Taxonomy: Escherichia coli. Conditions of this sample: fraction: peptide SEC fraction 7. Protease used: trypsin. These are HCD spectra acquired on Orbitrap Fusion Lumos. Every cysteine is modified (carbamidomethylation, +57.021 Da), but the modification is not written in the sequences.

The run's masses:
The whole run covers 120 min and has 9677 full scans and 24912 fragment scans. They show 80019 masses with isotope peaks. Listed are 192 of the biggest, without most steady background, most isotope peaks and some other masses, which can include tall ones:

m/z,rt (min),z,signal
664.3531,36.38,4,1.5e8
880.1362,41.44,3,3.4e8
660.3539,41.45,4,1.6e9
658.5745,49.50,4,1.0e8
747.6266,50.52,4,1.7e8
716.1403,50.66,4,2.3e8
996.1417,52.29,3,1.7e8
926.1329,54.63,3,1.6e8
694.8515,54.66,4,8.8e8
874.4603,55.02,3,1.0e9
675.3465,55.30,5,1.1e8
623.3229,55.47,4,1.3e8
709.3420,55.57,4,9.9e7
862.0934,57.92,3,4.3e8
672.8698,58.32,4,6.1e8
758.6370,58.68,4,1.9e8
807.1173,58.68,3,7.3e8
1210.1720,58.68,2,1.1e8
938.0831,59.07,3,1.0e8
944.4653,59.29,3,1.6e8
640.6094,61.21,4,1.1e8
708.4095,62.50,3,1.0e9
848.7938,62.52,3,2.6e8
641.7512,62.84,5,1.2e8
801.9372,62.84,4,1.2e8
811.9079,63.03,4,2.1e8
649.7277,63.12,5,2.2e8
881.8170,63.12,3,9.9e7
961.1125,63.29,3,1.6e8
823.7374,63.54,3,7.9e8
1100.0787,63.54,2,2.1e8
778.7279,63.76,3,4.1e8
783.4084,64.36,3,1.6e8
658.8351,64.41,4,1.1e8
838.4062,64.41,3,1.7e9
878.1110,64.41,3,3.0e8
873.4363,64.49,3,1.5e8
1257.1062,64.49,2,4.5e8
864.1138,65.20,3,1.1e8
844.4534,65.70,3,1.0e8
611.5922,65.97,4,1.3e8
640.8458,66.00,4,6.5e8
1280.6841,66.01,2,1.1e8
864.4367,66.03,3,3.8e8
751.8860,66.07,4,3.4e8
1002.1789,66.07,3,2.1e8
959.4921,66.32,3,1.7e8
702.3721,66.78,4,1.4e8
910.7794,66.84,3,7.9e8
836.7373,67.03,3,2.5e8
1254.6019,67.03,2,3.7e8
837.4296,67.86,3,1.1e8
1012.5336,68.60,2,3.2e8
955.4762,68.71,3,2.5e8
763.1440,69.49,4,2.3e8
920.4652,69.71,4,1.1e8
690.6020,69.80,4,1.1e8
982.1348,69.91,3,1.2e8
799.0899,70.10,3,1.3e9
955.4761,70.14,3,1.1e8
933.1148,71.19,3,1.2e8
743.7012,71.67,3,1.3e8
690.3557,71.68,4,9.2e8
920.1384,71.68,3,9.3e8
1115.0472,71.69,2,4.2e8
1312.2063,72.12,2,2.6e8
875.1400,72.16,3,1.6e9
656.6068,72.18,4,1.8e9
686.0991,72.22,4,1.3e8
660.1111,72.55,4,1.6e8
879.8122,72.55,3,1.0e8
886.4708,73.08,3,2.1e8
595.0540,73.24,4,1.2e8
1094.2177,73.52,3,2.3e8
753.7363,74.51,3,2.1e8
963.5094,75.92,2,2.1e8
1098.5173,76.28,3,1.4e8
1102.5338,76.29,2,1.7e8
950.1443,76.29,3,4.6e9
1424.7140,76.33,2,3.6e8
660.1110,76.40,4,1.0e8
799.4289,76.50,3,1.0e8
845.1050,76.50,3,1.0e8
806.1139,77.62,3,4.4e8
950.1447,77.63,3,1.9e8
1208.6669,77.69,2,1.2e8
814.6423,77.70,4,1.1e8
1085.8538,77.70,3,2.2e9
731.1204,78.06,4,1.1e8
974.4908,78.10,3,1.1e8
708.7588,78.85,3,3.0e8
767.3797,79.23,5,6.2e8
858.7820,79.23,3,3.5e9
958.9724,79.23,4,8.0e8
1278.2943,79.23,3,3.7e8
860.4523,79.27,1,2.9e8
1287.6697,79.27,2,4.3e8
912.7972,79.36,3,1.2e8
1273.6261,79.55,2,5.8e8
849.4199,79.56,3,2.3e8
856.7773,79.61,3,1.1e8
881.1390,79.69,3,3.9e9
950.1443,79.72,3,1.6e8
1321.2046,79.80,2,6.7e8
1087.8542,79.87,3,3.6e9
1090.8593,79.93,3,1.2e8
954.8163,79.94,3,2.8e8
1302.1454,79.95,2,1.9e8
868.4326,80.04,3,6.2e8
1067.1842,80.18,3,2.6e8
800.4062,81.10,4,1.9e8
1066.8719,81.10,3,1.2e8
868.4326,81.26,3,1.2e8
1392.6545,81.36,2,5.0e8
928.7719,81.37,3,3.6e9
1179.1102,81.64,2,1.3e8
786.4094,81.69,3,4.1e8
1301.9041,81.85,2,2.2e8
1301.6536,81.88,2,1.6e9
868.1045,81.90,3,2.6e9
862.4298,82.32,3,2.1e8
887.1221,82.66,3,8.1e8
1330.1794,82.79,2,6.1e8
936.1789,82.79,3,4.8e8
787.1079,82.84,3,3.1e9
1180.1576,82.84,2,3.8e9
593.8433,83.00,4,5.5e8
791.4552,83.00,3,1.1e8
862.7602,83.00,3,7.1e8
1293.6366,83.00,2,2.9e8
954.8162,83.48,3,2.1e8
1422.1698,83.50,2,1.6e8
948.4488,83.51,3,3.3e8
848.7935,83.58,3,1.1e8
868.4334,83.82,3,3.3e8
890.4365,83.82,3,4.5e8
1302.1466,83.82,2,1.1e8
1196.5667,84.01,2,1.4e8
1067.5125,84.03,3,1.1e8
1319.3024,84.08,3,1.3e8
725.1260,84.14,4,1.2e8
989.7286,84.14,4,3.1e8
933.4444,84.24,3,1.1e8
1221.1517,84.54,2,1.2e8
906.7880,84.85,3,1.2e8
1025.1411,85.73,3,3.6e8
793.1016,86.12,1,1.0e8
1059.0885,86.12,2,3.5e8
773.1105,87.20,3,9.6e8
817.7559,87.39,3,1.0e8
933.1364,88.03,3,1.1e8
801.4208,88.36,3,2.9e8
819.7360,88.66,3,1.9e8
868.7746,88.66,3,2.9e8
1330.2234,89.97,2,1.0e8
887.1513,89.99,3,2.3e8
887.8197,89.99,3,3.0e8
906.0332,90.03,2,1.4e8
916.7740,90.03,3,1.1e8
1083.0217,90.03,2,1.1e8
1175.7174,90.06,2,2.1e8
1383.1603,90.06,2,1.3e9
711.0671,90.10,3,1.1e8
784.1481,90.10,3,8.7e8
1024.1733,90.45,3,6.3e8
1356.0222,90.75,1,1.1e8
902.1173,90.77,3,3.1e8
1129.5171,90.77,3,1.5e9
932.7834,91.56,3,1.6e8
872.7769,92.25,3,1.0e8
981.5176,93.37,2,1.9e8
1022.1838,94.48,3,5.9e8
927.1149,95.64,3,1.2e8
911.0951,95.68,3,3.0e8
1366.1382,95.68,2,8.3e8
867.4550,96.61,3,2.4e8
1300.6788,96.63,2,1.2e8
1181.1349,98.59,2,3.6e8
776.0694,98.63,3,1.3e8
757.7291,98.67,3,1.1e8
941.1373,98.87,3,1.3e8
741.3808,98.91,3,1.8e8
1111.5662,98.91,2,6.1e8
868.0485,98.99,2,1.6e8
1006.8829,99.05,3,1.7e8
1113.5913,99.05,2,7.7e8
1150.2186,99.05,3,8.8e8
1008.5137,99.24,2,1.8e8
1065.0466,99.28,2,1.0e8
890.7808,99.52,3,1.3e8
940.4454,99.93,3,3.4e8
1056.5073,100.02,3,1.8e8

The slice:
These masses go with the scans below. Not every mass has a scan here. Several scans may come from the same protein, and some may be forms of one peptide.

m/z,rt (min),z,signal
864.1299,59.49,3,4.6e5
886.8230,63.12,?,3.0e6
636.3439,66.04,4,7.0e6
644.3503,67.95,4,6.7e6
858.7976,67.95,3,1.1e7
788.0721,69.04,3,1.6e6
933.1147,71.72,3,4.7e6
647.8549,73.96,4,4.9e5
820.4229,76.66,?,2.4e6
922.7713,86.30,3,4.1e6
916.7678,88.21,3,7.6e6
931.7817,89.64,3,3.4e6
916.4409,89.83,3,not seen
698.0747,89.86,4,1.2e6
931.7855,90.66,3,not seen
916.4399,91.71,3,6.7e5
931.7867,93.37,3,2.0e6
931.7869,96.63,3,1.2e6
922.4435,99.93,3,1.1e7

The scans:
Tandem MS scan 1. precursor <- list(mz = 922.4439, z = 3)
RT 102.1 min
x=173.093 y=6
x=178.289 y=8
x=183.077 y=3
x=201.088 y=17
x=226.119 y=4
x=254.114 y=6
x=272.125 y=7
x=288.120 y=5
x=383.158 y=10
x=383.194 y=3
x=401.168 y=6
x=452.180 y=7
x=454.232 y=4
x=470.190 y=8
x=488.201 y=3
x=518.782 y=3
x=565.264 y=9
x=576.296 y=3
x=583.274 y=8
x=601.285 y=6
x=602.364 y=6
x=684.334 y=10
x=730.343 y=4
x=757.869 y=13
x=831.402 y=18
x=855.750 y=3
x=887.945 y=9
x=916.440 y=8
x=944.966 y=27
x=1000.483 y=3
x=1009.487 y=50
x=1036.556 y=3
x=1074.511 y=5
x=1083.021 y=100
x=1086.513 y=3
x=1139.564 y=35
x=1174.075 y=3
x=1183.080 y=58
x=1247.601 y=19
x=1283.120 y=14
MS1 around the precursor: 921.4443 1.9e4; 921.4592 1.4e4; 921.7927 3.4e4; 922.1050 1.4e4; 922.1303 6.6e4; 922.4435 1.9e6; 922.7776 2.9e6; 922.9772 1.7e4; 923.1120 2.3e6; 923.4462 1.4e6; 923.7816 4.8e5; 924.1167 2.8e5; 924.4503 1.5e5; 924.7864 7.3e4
Call: EAAESLFENLFFSEDRYDLSAVGR (confidence 99%)
Peak identities: 173.09: a2; 183.08: b2-H2O; 201.09: b2; 254.11: b3-H2O; 272.13: b3; 288.12: int. AES; 383.16: b4-H2O; 401.17: b4; 470.19: b5-H2O; 488.20: b5; 518.78: y9 2+; 576.30: y10 2+; 583.27: b6-H2O; 601.29: b6; 602.36: y6; 684.33: y12 2+; 730.34: b7-H2O; 757.87: y13 2+; 831.40: y14 2+; 855.75: y22 3+; 887.95: y15 2+; 916.44: parent-H2O 3+; 944.97: y16 2+; 1000.48: y17-H2O 2+; 1009.49: y17 2+; 1036.56: y9; 1074.51: y18-NH3 2+; 1083.02: y18 2+; 1086.51: b10-H2O; 1139.56: y19 2+; 1174.08: y20-H2O 2+; 1183.08: y20 2+; 1247.60: y21 2+; 1283.12: y22 2+

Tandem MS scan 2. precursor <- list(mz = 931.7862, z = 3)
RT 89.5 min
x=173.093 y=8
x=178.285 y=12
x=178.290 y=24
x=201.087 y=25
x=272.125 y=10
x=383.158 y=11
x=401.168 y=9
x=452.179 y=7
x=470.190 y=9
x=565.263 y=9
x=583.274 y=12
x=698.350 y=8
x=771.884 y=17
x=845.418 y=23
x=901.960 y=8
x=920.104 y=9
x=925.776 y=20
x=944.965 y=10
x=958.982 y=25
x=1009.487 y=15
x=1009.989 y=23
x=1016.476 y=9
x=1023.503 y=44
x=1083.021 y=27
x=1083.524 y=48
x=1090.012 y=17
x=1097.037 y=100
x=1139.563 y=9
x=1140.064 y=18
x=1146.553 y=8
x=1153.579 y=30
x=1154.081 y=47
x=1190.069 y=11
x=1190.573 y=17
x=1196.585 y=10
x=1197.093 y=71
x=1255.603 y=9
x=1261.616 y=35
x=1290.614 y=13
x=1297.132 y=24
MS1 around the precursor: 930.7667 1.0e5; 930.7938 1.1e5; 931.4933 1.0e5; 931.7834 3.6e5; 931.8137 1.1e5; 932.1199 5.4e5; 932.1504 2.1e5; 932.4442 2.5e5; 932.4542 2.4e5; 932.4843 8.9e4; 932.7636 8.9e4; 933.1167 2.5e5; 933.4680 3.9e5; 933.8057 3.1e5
Call: unknown

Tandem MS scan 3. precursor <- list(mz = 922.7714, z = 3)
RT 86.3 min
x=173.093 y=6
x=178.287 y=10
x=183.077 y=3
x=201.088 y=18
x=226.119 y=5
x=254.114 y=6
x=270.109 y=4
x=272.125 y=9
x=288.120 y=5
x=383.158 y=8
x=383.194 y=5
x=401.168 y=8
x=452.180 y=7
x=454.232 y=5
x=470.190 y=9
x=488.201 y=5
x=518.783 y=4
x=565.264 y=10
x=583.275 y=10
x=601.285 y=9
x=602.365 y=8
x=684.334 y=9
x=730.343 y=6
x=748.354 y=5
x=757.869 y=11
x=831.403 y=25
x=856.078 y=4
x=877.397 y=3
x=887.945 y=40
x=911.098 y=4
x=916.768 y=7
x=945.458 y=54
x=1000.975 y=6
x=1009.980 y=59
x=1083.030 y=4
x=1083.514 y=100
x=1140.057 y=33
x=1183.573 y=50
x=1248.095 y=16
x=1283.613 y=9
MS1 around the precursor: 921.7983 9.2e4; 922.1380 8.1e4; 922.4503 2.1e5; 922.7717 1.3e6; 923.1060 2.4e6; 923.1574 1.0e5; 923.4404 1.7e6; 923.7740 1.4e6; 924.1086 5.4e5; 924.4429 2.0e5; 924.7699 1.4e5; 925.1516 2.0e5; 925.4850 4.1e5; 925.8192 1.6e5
Relative to scan 1, this peptide measures about 0.98 Da heavier. The peaks in common include that scan's b5, b6, y6, y9 2+, y12 2+, y13 2+, y14 2+ and y15 2+. Moved by the same mass, divided by the ion's charge: scan 1's y16 2+ to 945.46, y17 2+ to 1009.98, y18 2+ to 1083.51, y19 2+ to 1140.06, y20 2+ to 1183.57.
Call: EAAESLFEN(deam)LFFSEDRYDLSAVGR (confidence 99%)
Peak identities: 173.09: a2; 183.08: b2-H2O; 201.09: b2; 254.11: b3-H2O; 270.11: int. AES-H2O; 272.13: b3; 288.12: int. AES; 383.16: b4-H2O; 401.17: b4; 470.19: b5-H2O; 488.20: b5; 518.78: y9 2+; 583.28: b6-H2O; 601.29: b6; 602.37: y6; 684.33: y12 2+; 730.34: b7-H2O; 748.35: b7; 757.87: y13 2+; 831.40: y14 2+; 856.08: y22 3+; 877.40: b8; 887.95: y15 2+; 916.77: parent-H2O 3+; 945.46: y16 2+; 1000.98: y17-H2O 2+; 1009.98: y17 2+; 1083.51: y18 2+; 1140.06: y19 2+; 1183.57: y20 2+; 1248.10: y21 2+; 1283.61: y22 2+

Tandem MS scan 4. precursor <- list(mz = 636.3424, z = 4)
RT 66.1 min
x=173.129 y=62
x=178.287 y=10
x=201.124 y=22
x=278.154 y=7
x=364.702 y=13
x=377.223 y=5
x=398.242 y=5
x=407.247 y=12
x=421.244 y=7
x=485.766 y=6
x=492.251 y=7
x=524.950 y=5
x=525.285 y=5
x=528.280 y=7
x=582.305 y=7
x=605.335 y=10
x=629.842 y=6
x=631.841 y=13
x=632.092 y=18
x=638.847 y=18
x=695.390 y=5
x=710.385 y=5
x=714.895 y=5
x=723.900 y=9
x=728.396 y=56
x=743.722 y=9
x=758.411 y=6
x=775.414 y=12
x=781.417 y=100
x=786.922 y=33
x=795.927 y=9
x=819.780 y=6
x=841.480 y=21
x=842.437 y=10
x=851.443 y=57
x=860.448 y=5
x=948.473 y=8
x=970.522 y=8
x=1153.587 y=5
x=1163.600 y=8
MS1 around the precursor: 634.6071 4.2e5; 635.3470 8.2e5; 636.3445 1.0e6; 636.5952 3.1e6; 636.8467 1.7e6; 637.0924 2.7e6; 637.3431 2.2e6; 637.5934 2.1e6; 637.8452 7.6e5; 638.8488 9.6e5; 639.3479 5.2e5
Call: SLLREEIEGS(-h2o)GILSKDDIIDVMK (confidence 85%)
Peak identities: 173.13: a2; 201.12: b2; 278.15: y2; 364.70: b6 2+; 377.22: y3; 421.24: b7 2+; 485.77: b8 2+; 492.25: y4; 524.95: y15 3+; 525.29: y15 3+ M+1; 528.28: int. LREE; 582.31: y10 2+; 605.34: y5; 629.84: y11-H2O 2+; 631.84: parent-H2O 4+; 632.09: parent-NH3 4+; 638.85: y11 2+; 695.39: y12 2+; 710.39: b6-H2O; 714.90: y13-H2O 2+; 723.90: y13 2+; 728.40: b6; 743.72: y20 3+; 758.41: y14 2+; 781.42: y21 3+; 786.92: y15 2+; 841.48: b7; 842.44: y16-H2O 2+; 851.44: y16 2+; 948.47: y8; 970.52: b8; 1153.59: b11; 1163.60: y10

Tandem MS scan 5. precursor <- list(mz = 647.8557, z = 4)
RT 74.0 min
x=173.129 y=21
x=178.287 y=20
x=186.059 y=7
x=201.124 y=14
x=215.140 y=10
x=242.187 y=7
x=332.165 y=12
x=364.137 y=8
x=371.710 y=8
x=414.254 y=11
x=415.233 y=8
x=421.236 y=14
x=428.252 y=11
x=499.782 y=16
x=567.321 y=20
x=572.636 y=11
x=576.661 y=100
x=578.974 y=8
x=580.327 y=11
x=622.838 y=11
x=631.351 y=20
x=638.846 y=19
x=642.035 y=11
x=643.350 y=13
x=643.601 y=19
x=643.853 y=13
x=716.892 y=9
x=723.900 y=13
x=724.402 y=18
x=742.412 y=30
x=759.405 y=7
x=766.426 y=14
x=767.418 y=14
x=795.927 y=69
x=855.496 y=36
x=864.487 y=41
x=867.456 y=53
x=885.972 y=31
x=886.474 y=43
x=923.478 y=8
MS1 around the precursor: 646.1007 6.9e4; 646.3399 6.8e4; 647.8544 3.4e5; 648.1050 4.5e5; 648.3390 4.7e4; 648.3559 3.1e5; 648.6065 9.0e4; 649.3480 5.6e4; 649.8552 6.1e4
Call: SLLRE(me)EIE(me)GSGILSKDDIIDVMK (confidence 15%); or SLLREE(me)IE(me)GSGILSKDDIIDVMK (confidence 15%); or SLLR(me)EEIE(me)GSGILSKDDIIDVMK (confidence 5%)
Peak identities for the first candidate: 173.13: a2; 201.12: b2; 371.71: b6 2+; 428.25: b7 2+; 499.78: b8 2+; 638.85: y11 2+; 643.35: parent-H2O 4+; 643.60: parent-NH3 4+; 643.85: parent-NH3 4+ M+1; 723.90: y13 2+; 724.40: b6-H2O; 742.41: b6; 767.42: y14 2+; 795.93: y15 2+; 855.50: b7; 867.46: y16 2+

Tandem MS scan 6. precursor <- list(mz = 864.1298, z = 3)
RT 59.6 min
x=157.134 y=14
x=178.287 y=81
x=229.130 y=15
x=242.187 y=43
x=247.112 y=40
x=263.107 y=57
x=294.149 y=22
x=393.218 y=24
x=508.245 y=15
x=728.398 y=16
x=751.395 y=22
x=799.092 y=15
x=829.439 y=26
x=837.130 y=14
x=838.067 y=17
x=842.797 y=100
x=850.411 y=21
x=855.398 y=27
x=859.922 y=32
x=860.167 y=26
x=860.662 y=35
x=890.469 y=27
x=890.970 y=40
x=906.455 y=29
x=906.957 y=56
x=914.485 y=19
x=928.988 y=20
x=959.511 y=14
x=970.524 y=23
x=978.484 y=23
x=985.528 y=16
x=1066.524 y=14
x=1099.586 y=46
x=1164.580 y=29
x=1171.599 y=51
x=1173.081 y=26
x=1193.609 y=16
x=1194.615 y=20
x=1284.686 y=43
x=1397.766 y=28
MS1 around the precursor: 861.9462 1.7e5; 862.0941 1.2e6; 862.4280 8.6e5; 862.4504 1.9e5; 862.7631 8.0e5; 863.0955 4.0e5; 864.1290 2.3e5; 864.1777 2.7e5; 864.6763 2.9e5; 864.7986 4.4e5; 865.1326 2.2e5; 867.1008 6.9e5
Call: unidentified

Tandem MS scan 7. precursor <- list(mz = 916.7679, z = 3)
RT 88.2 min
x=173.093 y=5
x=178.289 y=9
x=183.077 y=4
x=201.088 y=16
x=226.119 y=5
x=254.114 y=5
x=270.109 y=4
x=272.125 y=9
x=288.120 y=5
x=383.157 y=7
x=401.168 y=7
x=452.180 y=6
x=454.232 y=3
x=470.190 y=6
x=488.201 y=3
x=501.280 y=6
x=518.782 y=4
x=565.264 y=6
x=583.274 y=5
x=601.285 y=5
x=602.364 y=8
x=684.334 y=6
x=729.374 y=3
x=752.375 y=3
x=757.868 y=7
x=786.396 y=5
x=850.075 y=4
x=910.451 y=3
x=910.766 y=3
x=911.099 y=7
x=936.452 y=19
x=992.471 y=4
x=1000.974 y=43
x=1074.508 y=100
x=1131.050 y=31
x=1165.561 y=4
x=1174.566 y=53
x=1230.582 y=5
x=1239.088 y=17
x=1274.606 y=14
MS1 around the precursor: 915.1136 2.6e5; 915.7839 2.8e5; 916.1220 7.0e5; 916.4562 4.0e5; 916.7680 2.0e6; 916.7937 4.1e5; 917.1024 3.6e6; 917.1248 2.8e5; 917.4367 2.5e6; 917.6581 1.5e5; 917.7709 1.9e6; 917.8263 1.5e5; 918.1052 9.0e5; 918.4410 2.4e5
Call: EAAESLFEN(-nh3)LFFSEDRYDLSAVGR (confidence 40%)
Peak identities: 173.09: a2; 183.08: b2-H2O; 201.09: b2; 254.11: b3-H2O; 270.11: int. AES-H2O; 272.13: b3; 288.12: int. AES; 383.16: b4-H2O; 401.17: b4; 470.19: b5-H2O; 488.20: b5; 518.78: y9 2+; 583.27: b6-H2O; 601.29: b6; 602.36: y6; 684.33: y12 2+; 757.87: y13 2+; 850.08: y22 3+; 910.77: parent-H2O 3+; 911.10: parent-NH3 3+; 936.45: y16 2+; 992.47: y17-NH3 2+; 1000.97: y17 2+; 1074.51: y18 2+; 1131.05: y19 2+; 1165.56: y20-H2O 2+; 1174.57: y20 2+; 1230.58: y21-NH3 2+; 1239.09: y21 2+; 1274.61: y22 2+

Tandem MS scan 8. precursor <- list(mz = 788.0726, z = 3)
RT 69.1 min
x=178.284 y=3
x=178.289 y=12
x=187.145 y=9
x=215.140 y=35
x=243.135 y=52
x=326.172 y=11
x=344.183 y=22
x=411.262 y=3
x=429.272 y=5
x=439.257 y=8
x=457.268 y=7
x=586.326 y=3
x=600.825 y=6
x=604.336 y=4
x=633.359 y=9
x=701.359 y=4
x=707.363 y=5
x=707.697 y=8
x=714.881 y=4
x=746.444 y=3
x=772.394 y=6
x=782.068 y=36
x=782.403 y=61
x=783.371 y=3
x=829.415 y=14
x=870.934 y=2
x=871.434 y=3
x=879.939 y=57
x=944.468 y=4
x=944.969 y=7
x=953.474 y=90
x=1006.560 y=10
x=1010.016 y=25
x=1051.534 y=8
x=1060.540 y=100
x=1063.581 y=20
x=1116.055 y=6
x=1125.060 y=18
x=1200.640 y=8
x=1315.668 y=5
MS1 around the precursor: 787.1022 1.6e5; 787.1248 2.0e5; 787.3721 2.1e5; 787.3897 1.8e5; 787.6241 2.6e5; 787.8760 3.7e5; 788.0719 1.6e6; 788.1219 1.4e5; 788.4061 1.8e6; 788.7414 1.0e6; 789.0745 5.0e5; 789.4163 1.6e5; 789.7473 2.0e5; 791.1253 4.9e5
Call: IETLFTNDLDHGPYISE(me)TLR(me) (confidence 85%)
Peak identities: 215.14: a2; 243.14: b2; 326.17: b3-H2O; 344.18: b3; 429.27: a4; 439.26: b4-H2O; 457.27: b4; 586.33: b5-H2O; 600.83: y10 2+; 604.34: b5; 633.36: y5; 707.36: y18 3+; 707.70: y18 3+ M+1; 714.88: y12 2+; 746.44: y6; 772.39: y13 2+; 782.07: parent-H2O 3+; 782.40: parent-NH3 3+; 829.42: y14 2+; 870.93: y15-H2O 2+; 871.43: y15-NH3 2+; 879.94: y15 2+; 944.47: y16-H2O 2+; 944.97: y16-NH3 2+; 953.47: y16 2+; 1006.56: y8; 1010.02: y17 2+; 1051.53: y18-H2O 2+; 1060.54: y18 2+; 1063.58: y9; 1116.06: y19-H2O 2+; 1125.06: y19 2+; 1200.64: y10; 1315.67: y11

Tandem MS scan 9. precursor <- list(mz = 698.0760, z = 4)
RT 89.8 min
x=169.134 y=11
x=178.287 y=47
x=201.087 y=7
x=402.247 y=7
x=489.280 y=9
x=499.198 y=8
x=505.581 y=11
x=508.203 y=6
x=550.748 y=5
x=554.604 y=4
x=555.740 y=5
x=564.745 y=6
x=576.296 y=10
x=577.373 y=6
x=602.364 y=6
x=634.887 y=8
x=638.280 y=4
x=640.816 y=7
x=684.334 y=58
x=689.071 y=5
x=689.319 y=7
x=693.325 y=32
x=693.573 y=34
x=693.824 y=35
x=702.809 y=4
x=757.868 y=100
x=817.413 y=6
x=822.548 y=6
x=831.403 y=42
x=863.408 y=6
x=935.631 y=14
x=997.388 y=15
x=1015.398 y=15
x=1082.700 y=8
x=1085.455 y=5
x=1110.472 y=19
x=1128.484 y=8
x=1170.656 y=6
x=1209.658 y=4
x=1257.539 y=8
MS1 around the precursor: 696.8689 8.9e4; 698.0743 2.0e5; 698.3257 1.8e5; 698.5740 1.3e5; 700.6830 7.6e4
Call: EAAESLFENLFFSEDRYDLSAVGR plus an aluminium ion in place of three protons (+23.958 Da), site not determined (confidence 40%)
Peak identities: 201.09: b2; 402.25: y4; 489.28: y5; 505.58: y13 3+; 554.60: y14 3+; 576.30: y10 2+; 602.36: y6; 640.82: y11 2+; 684.33: y12 2+; 693.57: parent-H2O 4+; 693.82: parent-NH3 4+; 757.87: y13 2+; 831.40: y14 2+; 997.39: b9-H2O; 1015.40: b9; 1085.46: b18-H2O 2+; 1110.47: b10-H2O; 1128.48: b10; 1257.54: b11-H2O

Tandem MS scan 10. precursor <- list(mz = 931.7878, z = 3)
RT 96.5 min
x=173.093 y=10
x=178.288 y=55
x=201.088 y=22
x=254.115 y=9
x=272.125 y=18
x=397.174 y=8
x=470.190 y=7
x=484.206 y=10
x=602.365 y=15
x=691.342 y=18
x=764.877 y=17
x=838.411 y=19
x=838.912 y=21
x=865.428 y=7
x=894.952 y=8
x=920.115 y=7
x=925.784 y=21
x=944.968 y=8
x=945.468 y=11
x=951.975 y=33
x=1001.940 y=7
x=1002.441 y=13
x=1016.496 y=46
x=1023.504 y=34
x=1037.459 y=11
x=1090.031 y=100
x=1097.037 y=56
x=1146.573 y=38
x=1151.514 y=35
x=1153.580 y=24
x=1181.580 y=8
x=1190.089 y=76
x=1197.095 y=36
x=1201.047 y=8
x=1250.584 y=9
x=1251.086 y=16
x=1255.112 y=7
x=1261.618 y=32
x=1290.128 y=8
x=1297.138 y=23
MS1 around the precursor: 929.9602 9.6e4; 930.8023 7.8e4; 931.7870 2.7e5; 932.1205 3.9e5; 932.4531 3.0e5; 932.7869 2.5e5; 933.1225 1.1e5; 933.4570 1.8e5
Call: not identified

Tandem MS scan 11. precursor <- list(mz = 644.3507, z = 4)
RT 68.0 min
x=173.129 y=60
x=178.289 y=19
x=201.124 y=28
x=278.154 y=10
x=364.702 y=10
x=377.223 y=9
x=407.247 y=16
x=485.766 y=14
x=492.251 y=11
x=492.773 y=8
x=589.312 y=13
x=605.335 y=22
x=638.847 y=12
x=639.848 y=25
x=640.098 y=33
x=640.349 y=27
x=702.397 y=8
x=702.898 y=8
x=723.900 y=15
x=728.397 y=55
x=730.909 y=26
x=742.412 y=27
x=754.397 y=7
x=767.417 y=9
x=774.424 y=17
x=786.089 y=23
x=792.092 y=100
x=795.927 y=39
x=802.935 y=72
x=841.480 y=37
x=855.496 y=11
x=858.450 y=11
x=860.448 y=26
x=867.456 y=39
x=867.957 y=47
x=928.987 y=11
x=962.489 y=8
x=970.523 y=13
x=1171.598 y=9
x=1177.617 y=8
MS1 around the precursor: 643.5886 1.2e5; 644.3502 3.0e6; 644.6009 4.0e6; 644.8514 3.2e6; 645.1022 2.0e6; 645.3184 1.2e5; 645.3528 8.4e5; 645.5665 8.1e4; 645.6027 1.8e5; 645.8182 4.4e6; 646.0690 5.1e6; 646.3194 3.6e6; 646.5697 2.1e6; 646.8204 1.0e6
Call: unknown

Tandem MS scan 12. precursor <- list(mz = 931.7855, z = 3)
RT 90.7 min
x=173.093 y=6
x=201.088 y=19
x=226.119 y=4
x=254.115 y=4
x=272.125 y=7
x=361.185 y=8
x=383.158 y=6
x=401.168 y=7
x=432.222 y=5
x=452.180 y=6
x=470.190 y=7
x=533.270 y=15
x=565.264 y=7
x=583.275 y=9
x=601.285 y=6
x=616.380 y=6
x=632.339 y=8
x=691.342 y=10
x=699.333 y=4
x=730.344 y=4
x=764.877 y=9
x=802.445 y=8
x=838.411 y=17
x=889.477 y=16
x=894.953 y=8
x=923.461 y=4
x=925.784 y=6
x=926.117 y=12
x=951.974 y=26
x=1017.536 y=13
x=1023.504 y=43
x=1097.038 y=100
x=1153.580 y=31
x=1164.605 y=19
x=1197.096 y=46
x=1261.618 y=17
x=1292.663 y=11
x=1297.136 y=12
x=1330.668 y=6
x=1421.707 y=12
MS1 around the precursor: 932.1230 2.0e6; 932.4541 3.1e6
Call: EAAESLFE(me)NLFFSEDRYDLSAVGR(me) (confidence 40%); or EAAESLFE(me)NLFFSE(me)DRYDLSAVGR (confidence 20%); or EAAESLFE(me)NLFFSEDR(me)YDLSAVGR (confidence 10%); or EAAESLFE(me)NLFFSEDRYD(me)LSAVGR (confidence 10%)
Peak identities for the first candidate: 173.09: a2; 201.09: b2; 254.12: b3-H2O; 272.13: b3; 383.16: b4-H2O; 401.17: b4; 470.19: b5-H2O; 583.28: b6-H2O; 601.29: b6; 616.38: y6; 691.34: y12 2+; 730.34: b7-H2O; 764.88: y13 2+; 838.41: y14 2+; 894.95: y15 2+; 925.78: parent-H2O 3+; 926.12: parent-NH3 3+; 951.97: y16 2+; 1023.50: y17 2+; 1097.04: y18 2+; 1153.58: y19 2+; 1197.10: y20 2+; 1261.62: y21 2+; 1297.14: y22 2+

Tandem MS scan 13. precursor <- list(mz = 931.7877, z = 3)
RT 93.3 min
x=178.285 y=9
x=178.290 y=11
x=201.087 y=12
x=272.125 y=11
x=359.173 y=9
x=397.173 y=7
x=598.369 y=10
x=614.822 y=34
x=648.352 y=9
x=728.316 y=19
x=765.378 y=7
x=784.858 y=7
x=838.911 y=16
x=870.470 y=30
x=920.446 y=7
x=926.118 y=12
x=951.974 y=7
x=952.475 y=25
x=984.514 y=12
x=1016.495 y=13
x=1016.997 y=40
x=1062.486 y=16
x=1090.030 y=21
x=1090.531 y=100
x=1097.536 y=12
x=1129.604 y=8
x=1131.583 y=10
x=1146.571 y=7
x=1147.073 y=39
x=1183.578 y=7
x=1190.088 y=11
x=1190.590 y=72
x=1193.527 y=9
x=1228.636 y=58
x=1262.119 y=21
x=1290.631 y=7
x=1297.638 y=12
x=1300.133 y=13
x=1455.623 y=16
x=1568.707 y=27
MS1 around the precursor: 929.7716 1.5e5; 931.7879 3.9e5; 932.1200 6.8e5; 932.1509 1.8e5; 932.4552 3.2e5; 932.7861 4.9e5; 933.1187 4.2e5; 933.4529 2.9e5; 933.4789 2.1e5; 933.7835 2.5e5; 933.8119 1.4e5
Call: EAAE(me)SLFENLFFSE(me)DRYDLSAVGR (confidence 15%); or EAAE(me)SLFENLFFSEDR(me)YDLSAVGR (confidence 5%); or EAAE(me)SLFENLFFSEDRYD(me)LSAVGR (confidence 5%); or EAAE(me)SLFENLFFSED(me)RYDLSAVGR (confidence 5%)
Peak identities for the first candidate: 201.09: b2; 272.13: b3; 397.17: b4-H2O; 926.12: parent-NH3 3+; 951.97: y16 2+; 1016.50: y17 2+; 1090.03: y18 2+; 1146.57: y19 2+; 1190.09: y20 2+

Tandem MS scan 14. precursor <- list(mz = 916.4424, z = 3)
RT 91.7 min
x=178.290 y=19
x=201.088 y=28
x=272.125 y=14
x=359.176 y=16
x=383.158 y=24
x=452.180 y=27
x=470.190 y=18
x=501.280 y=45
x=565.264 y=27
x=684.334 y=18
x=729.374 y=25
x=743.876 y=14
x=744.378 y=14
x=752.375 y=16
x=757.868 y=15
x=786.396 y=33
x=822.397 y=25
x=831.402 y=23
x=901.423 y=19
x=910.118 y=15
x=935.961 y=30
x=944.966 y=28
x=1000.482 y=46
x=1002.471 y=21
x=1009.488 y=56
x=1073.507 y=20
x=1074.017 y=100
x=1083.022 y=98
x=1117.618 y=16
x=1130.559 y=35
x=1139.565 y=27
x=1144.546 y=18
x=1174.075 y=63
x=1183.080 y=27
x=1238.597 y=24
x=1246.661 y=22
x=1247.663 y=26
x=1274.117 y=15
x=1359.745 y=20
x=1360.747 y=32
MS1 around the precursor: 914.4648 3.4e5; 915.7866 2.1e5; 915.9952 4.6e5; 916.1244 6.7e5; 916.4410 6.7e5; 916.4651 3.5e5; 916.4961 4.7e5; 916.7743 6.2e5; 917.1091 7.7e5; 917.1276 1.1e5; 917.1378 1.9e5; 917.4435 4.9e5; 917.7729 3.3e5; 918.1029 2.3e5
Call: EAAES(-h2o)LFENLFFSEDRYDLSAVGR (confidence 35%)
Peak identities: 201.09: b2; 272.13: b3; 383.16: b4-H2O; 452.18: b5-H2O; 470.19: b5; 565.26: b6-H2O; 684.33: y12 2+; 757.87: y13 2+; 822.40: y14-H2O 2+; 831.40: y14 2+; 935.96: y16-H2O 2+; 944.97: y16 2+; 1000.48: y17-H2O 2+; 1009.49: y17 2+; 1074.02: y18-H2O 2+; 1083.02: y18 2+; 1130.56: y19-H2O 2+; 1139.57: y19 2+; 1174.08: y20 2+; 1238.60: y21 2+; 1274.12: y22 2+

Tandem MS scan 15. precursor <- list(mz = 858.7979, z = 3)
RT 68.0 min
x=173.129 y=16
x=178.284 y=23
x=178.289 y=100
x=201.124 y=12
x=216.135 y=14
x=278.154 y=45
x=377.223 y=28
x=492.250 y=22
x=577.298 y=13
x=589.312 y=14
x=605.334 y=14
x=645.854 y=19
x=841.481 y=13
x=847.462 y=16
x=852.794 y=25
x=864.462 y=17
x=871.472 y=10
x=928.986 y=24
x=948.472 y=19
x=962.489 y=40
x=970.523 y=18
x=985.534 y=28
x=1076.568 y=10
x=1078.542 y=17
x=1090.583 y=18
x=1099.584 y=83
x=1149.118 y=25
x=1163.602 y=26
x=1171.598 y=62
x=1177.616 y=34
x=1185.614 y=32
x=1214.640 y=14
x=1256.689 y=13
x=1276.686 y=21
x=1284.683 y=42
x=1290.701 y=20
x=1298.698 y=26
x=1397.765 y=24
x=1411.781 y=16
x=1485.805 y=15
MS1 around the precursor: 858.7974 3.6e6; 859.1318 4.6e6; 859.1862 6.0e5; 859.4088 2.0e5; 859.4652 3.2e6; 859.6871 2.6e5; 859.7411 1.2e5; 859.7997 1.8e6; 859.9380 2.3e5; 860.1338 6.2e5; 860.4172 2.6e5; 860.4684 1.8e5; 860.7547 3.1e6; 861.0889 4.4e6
Call: unknown

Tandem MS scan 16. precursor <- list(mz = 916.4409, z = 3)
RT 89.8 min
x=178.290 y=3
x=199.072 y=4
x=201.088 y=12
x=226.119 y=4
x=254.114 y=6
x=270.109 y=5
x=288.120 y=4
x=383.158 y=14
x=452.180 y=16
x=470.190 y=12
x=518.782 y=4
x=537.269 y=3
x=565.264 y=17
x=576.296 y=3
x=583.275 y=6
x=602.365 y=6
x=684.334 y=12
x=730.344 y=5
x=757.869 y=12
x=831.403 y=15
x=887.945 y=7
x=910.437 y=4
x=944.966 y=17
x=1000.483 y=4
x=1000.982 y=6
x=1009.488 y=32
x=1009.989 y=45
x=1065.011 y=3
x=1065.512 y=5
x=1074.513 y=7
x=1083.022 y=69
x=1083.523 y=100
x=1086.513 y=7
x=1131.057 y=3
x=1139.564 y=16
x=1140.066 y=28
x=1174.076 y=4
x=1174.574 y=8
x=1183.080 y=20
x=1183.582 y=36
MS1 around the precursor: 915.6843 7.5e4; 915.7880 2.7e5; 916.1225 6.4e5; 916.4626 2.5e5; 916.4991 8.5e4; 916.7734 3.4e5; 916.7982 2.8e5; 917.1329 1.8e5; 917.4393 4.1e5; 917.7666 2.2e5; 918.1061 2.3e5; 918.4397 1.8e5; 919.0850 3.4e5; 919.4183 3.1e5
Against scan 1, this peptide measures about 18.01 Da lighter. Recurring here: that scan's y13 2+, y14 2+, y15 2+, y16 2+, y17 2+, y18 2+, y19 2+ and y20 2+. Shifted by that mass: that scan's b4 to 383.16, b5 to 470.19, b6 to 583.28.
Call: EAAE(-h2o)SLFENLFFSEDRYDLSAVGR (confidence 55%); or EAAES(-h2o)LFENLFFSEDRYDLSAVGR (confidence 30%)
Peak identities for the first candidate: 199.07: int. E(-h2o)S; 201.09: b2; 254.11: b3-H2O; 270.11: int. AE(-h2o)S; 383.16: b4; 452.18: b5-H2O; 470.19: b5; 518.78: y9 2+; 565.26: b6-H2O; 576.30: y10 2+; 583.28: b6; 602.37: y6; 684.33: y12 2+; 730.34: b7; 757.87: y13 2+; 831.40: y14 2+; 887.95: y15 2+; 910.44: parent-H2O 3+; 944.97: y16 2+; 1000.48: y17-H2O 2+; 1000.98: y17-NH3 2+; 1009.49: y17 2+; 1009.99: y17 2+ M+1; 1074.51: y18-NH3 2+; 1083.02: y18 2+; 1083.52: y18 2+ M+1; 1086.51: b10; 1131.06: y19-NH3 2+; 1139.56: y19 2+; 1140.07: y19 2+ M+1; 1174.08: y20-H2O 2+; 1174.57: y20-NH3 2+; 1183.08: y20 2+; 1183.58: y20 2+ M+1

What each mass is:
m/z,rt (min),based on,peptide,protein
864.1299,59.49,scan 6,no label,-
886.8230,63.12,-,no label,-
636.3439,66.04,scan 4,SLLREEIEGS(-h2o)GILSKDDIIDVMK,rpoB
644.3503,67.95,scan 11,no label,-
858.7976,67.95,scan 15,no label,-
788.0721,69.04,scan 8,IETLFTNDLDHGPYISE(me)TLR(me),rpoB
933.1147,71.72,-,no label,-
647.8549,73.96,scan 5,SLLRE(me)EIE(me)GSGILSKDDIIDVMK (only a guess),"rpoB, if the peptide is right"
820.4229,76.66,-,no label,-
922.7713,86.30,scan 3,EAAESLFEN(deam)LFFSEDRYDLSAVGR,rpoB
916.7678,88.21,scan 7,EAAESLFEN(-nh3)LFFSEDRYDLSAVGR (only a guess),"rpoB, if the peptide is right"
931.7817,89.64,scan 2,no label,-
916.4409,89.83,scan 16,EAAE(-h2o)SLFENLFFSEDRYDLSAVGR (site uncertain),rpoB
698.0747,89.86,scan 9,EAAESLFENLFFSEDRYDLSAVGR with an aluminium ion in place of three protons (+23.958 Da); the site is not settled (only a guess),"rpoB, if the peptide is right"
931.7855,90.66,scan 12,EAAESLFE(me)NLFFSEDRYDLSAVGR(me) (only a guess),"rpoB, if the peptide is right"
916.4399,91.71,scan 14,EAAES(-h2o)LFENLFFSEDRYDLSAVGR (only a guess),"rpoB, if the peptide is right"
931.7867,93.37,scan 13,EAAE(me)SLFENLFFSE(me)DRYDLSAVGR (only a guess),"rpoB, if the peptide is right"
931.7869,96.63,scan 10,no label,-
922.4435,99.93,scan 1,EAAESLFENLFFSEDRYDLSAVGR,rpoB

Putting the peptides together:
- Scans 1, 3, 4, 8 and 16: 3 peptides of DNA-directed RNA polymerase subunit beta (rpoB, P0A8V4). These scans cover residues 333-352, 379-402 and 408-430 of its 1342 residues. Scans 5, 7, 9, 12, 13 and 14 may belong here too.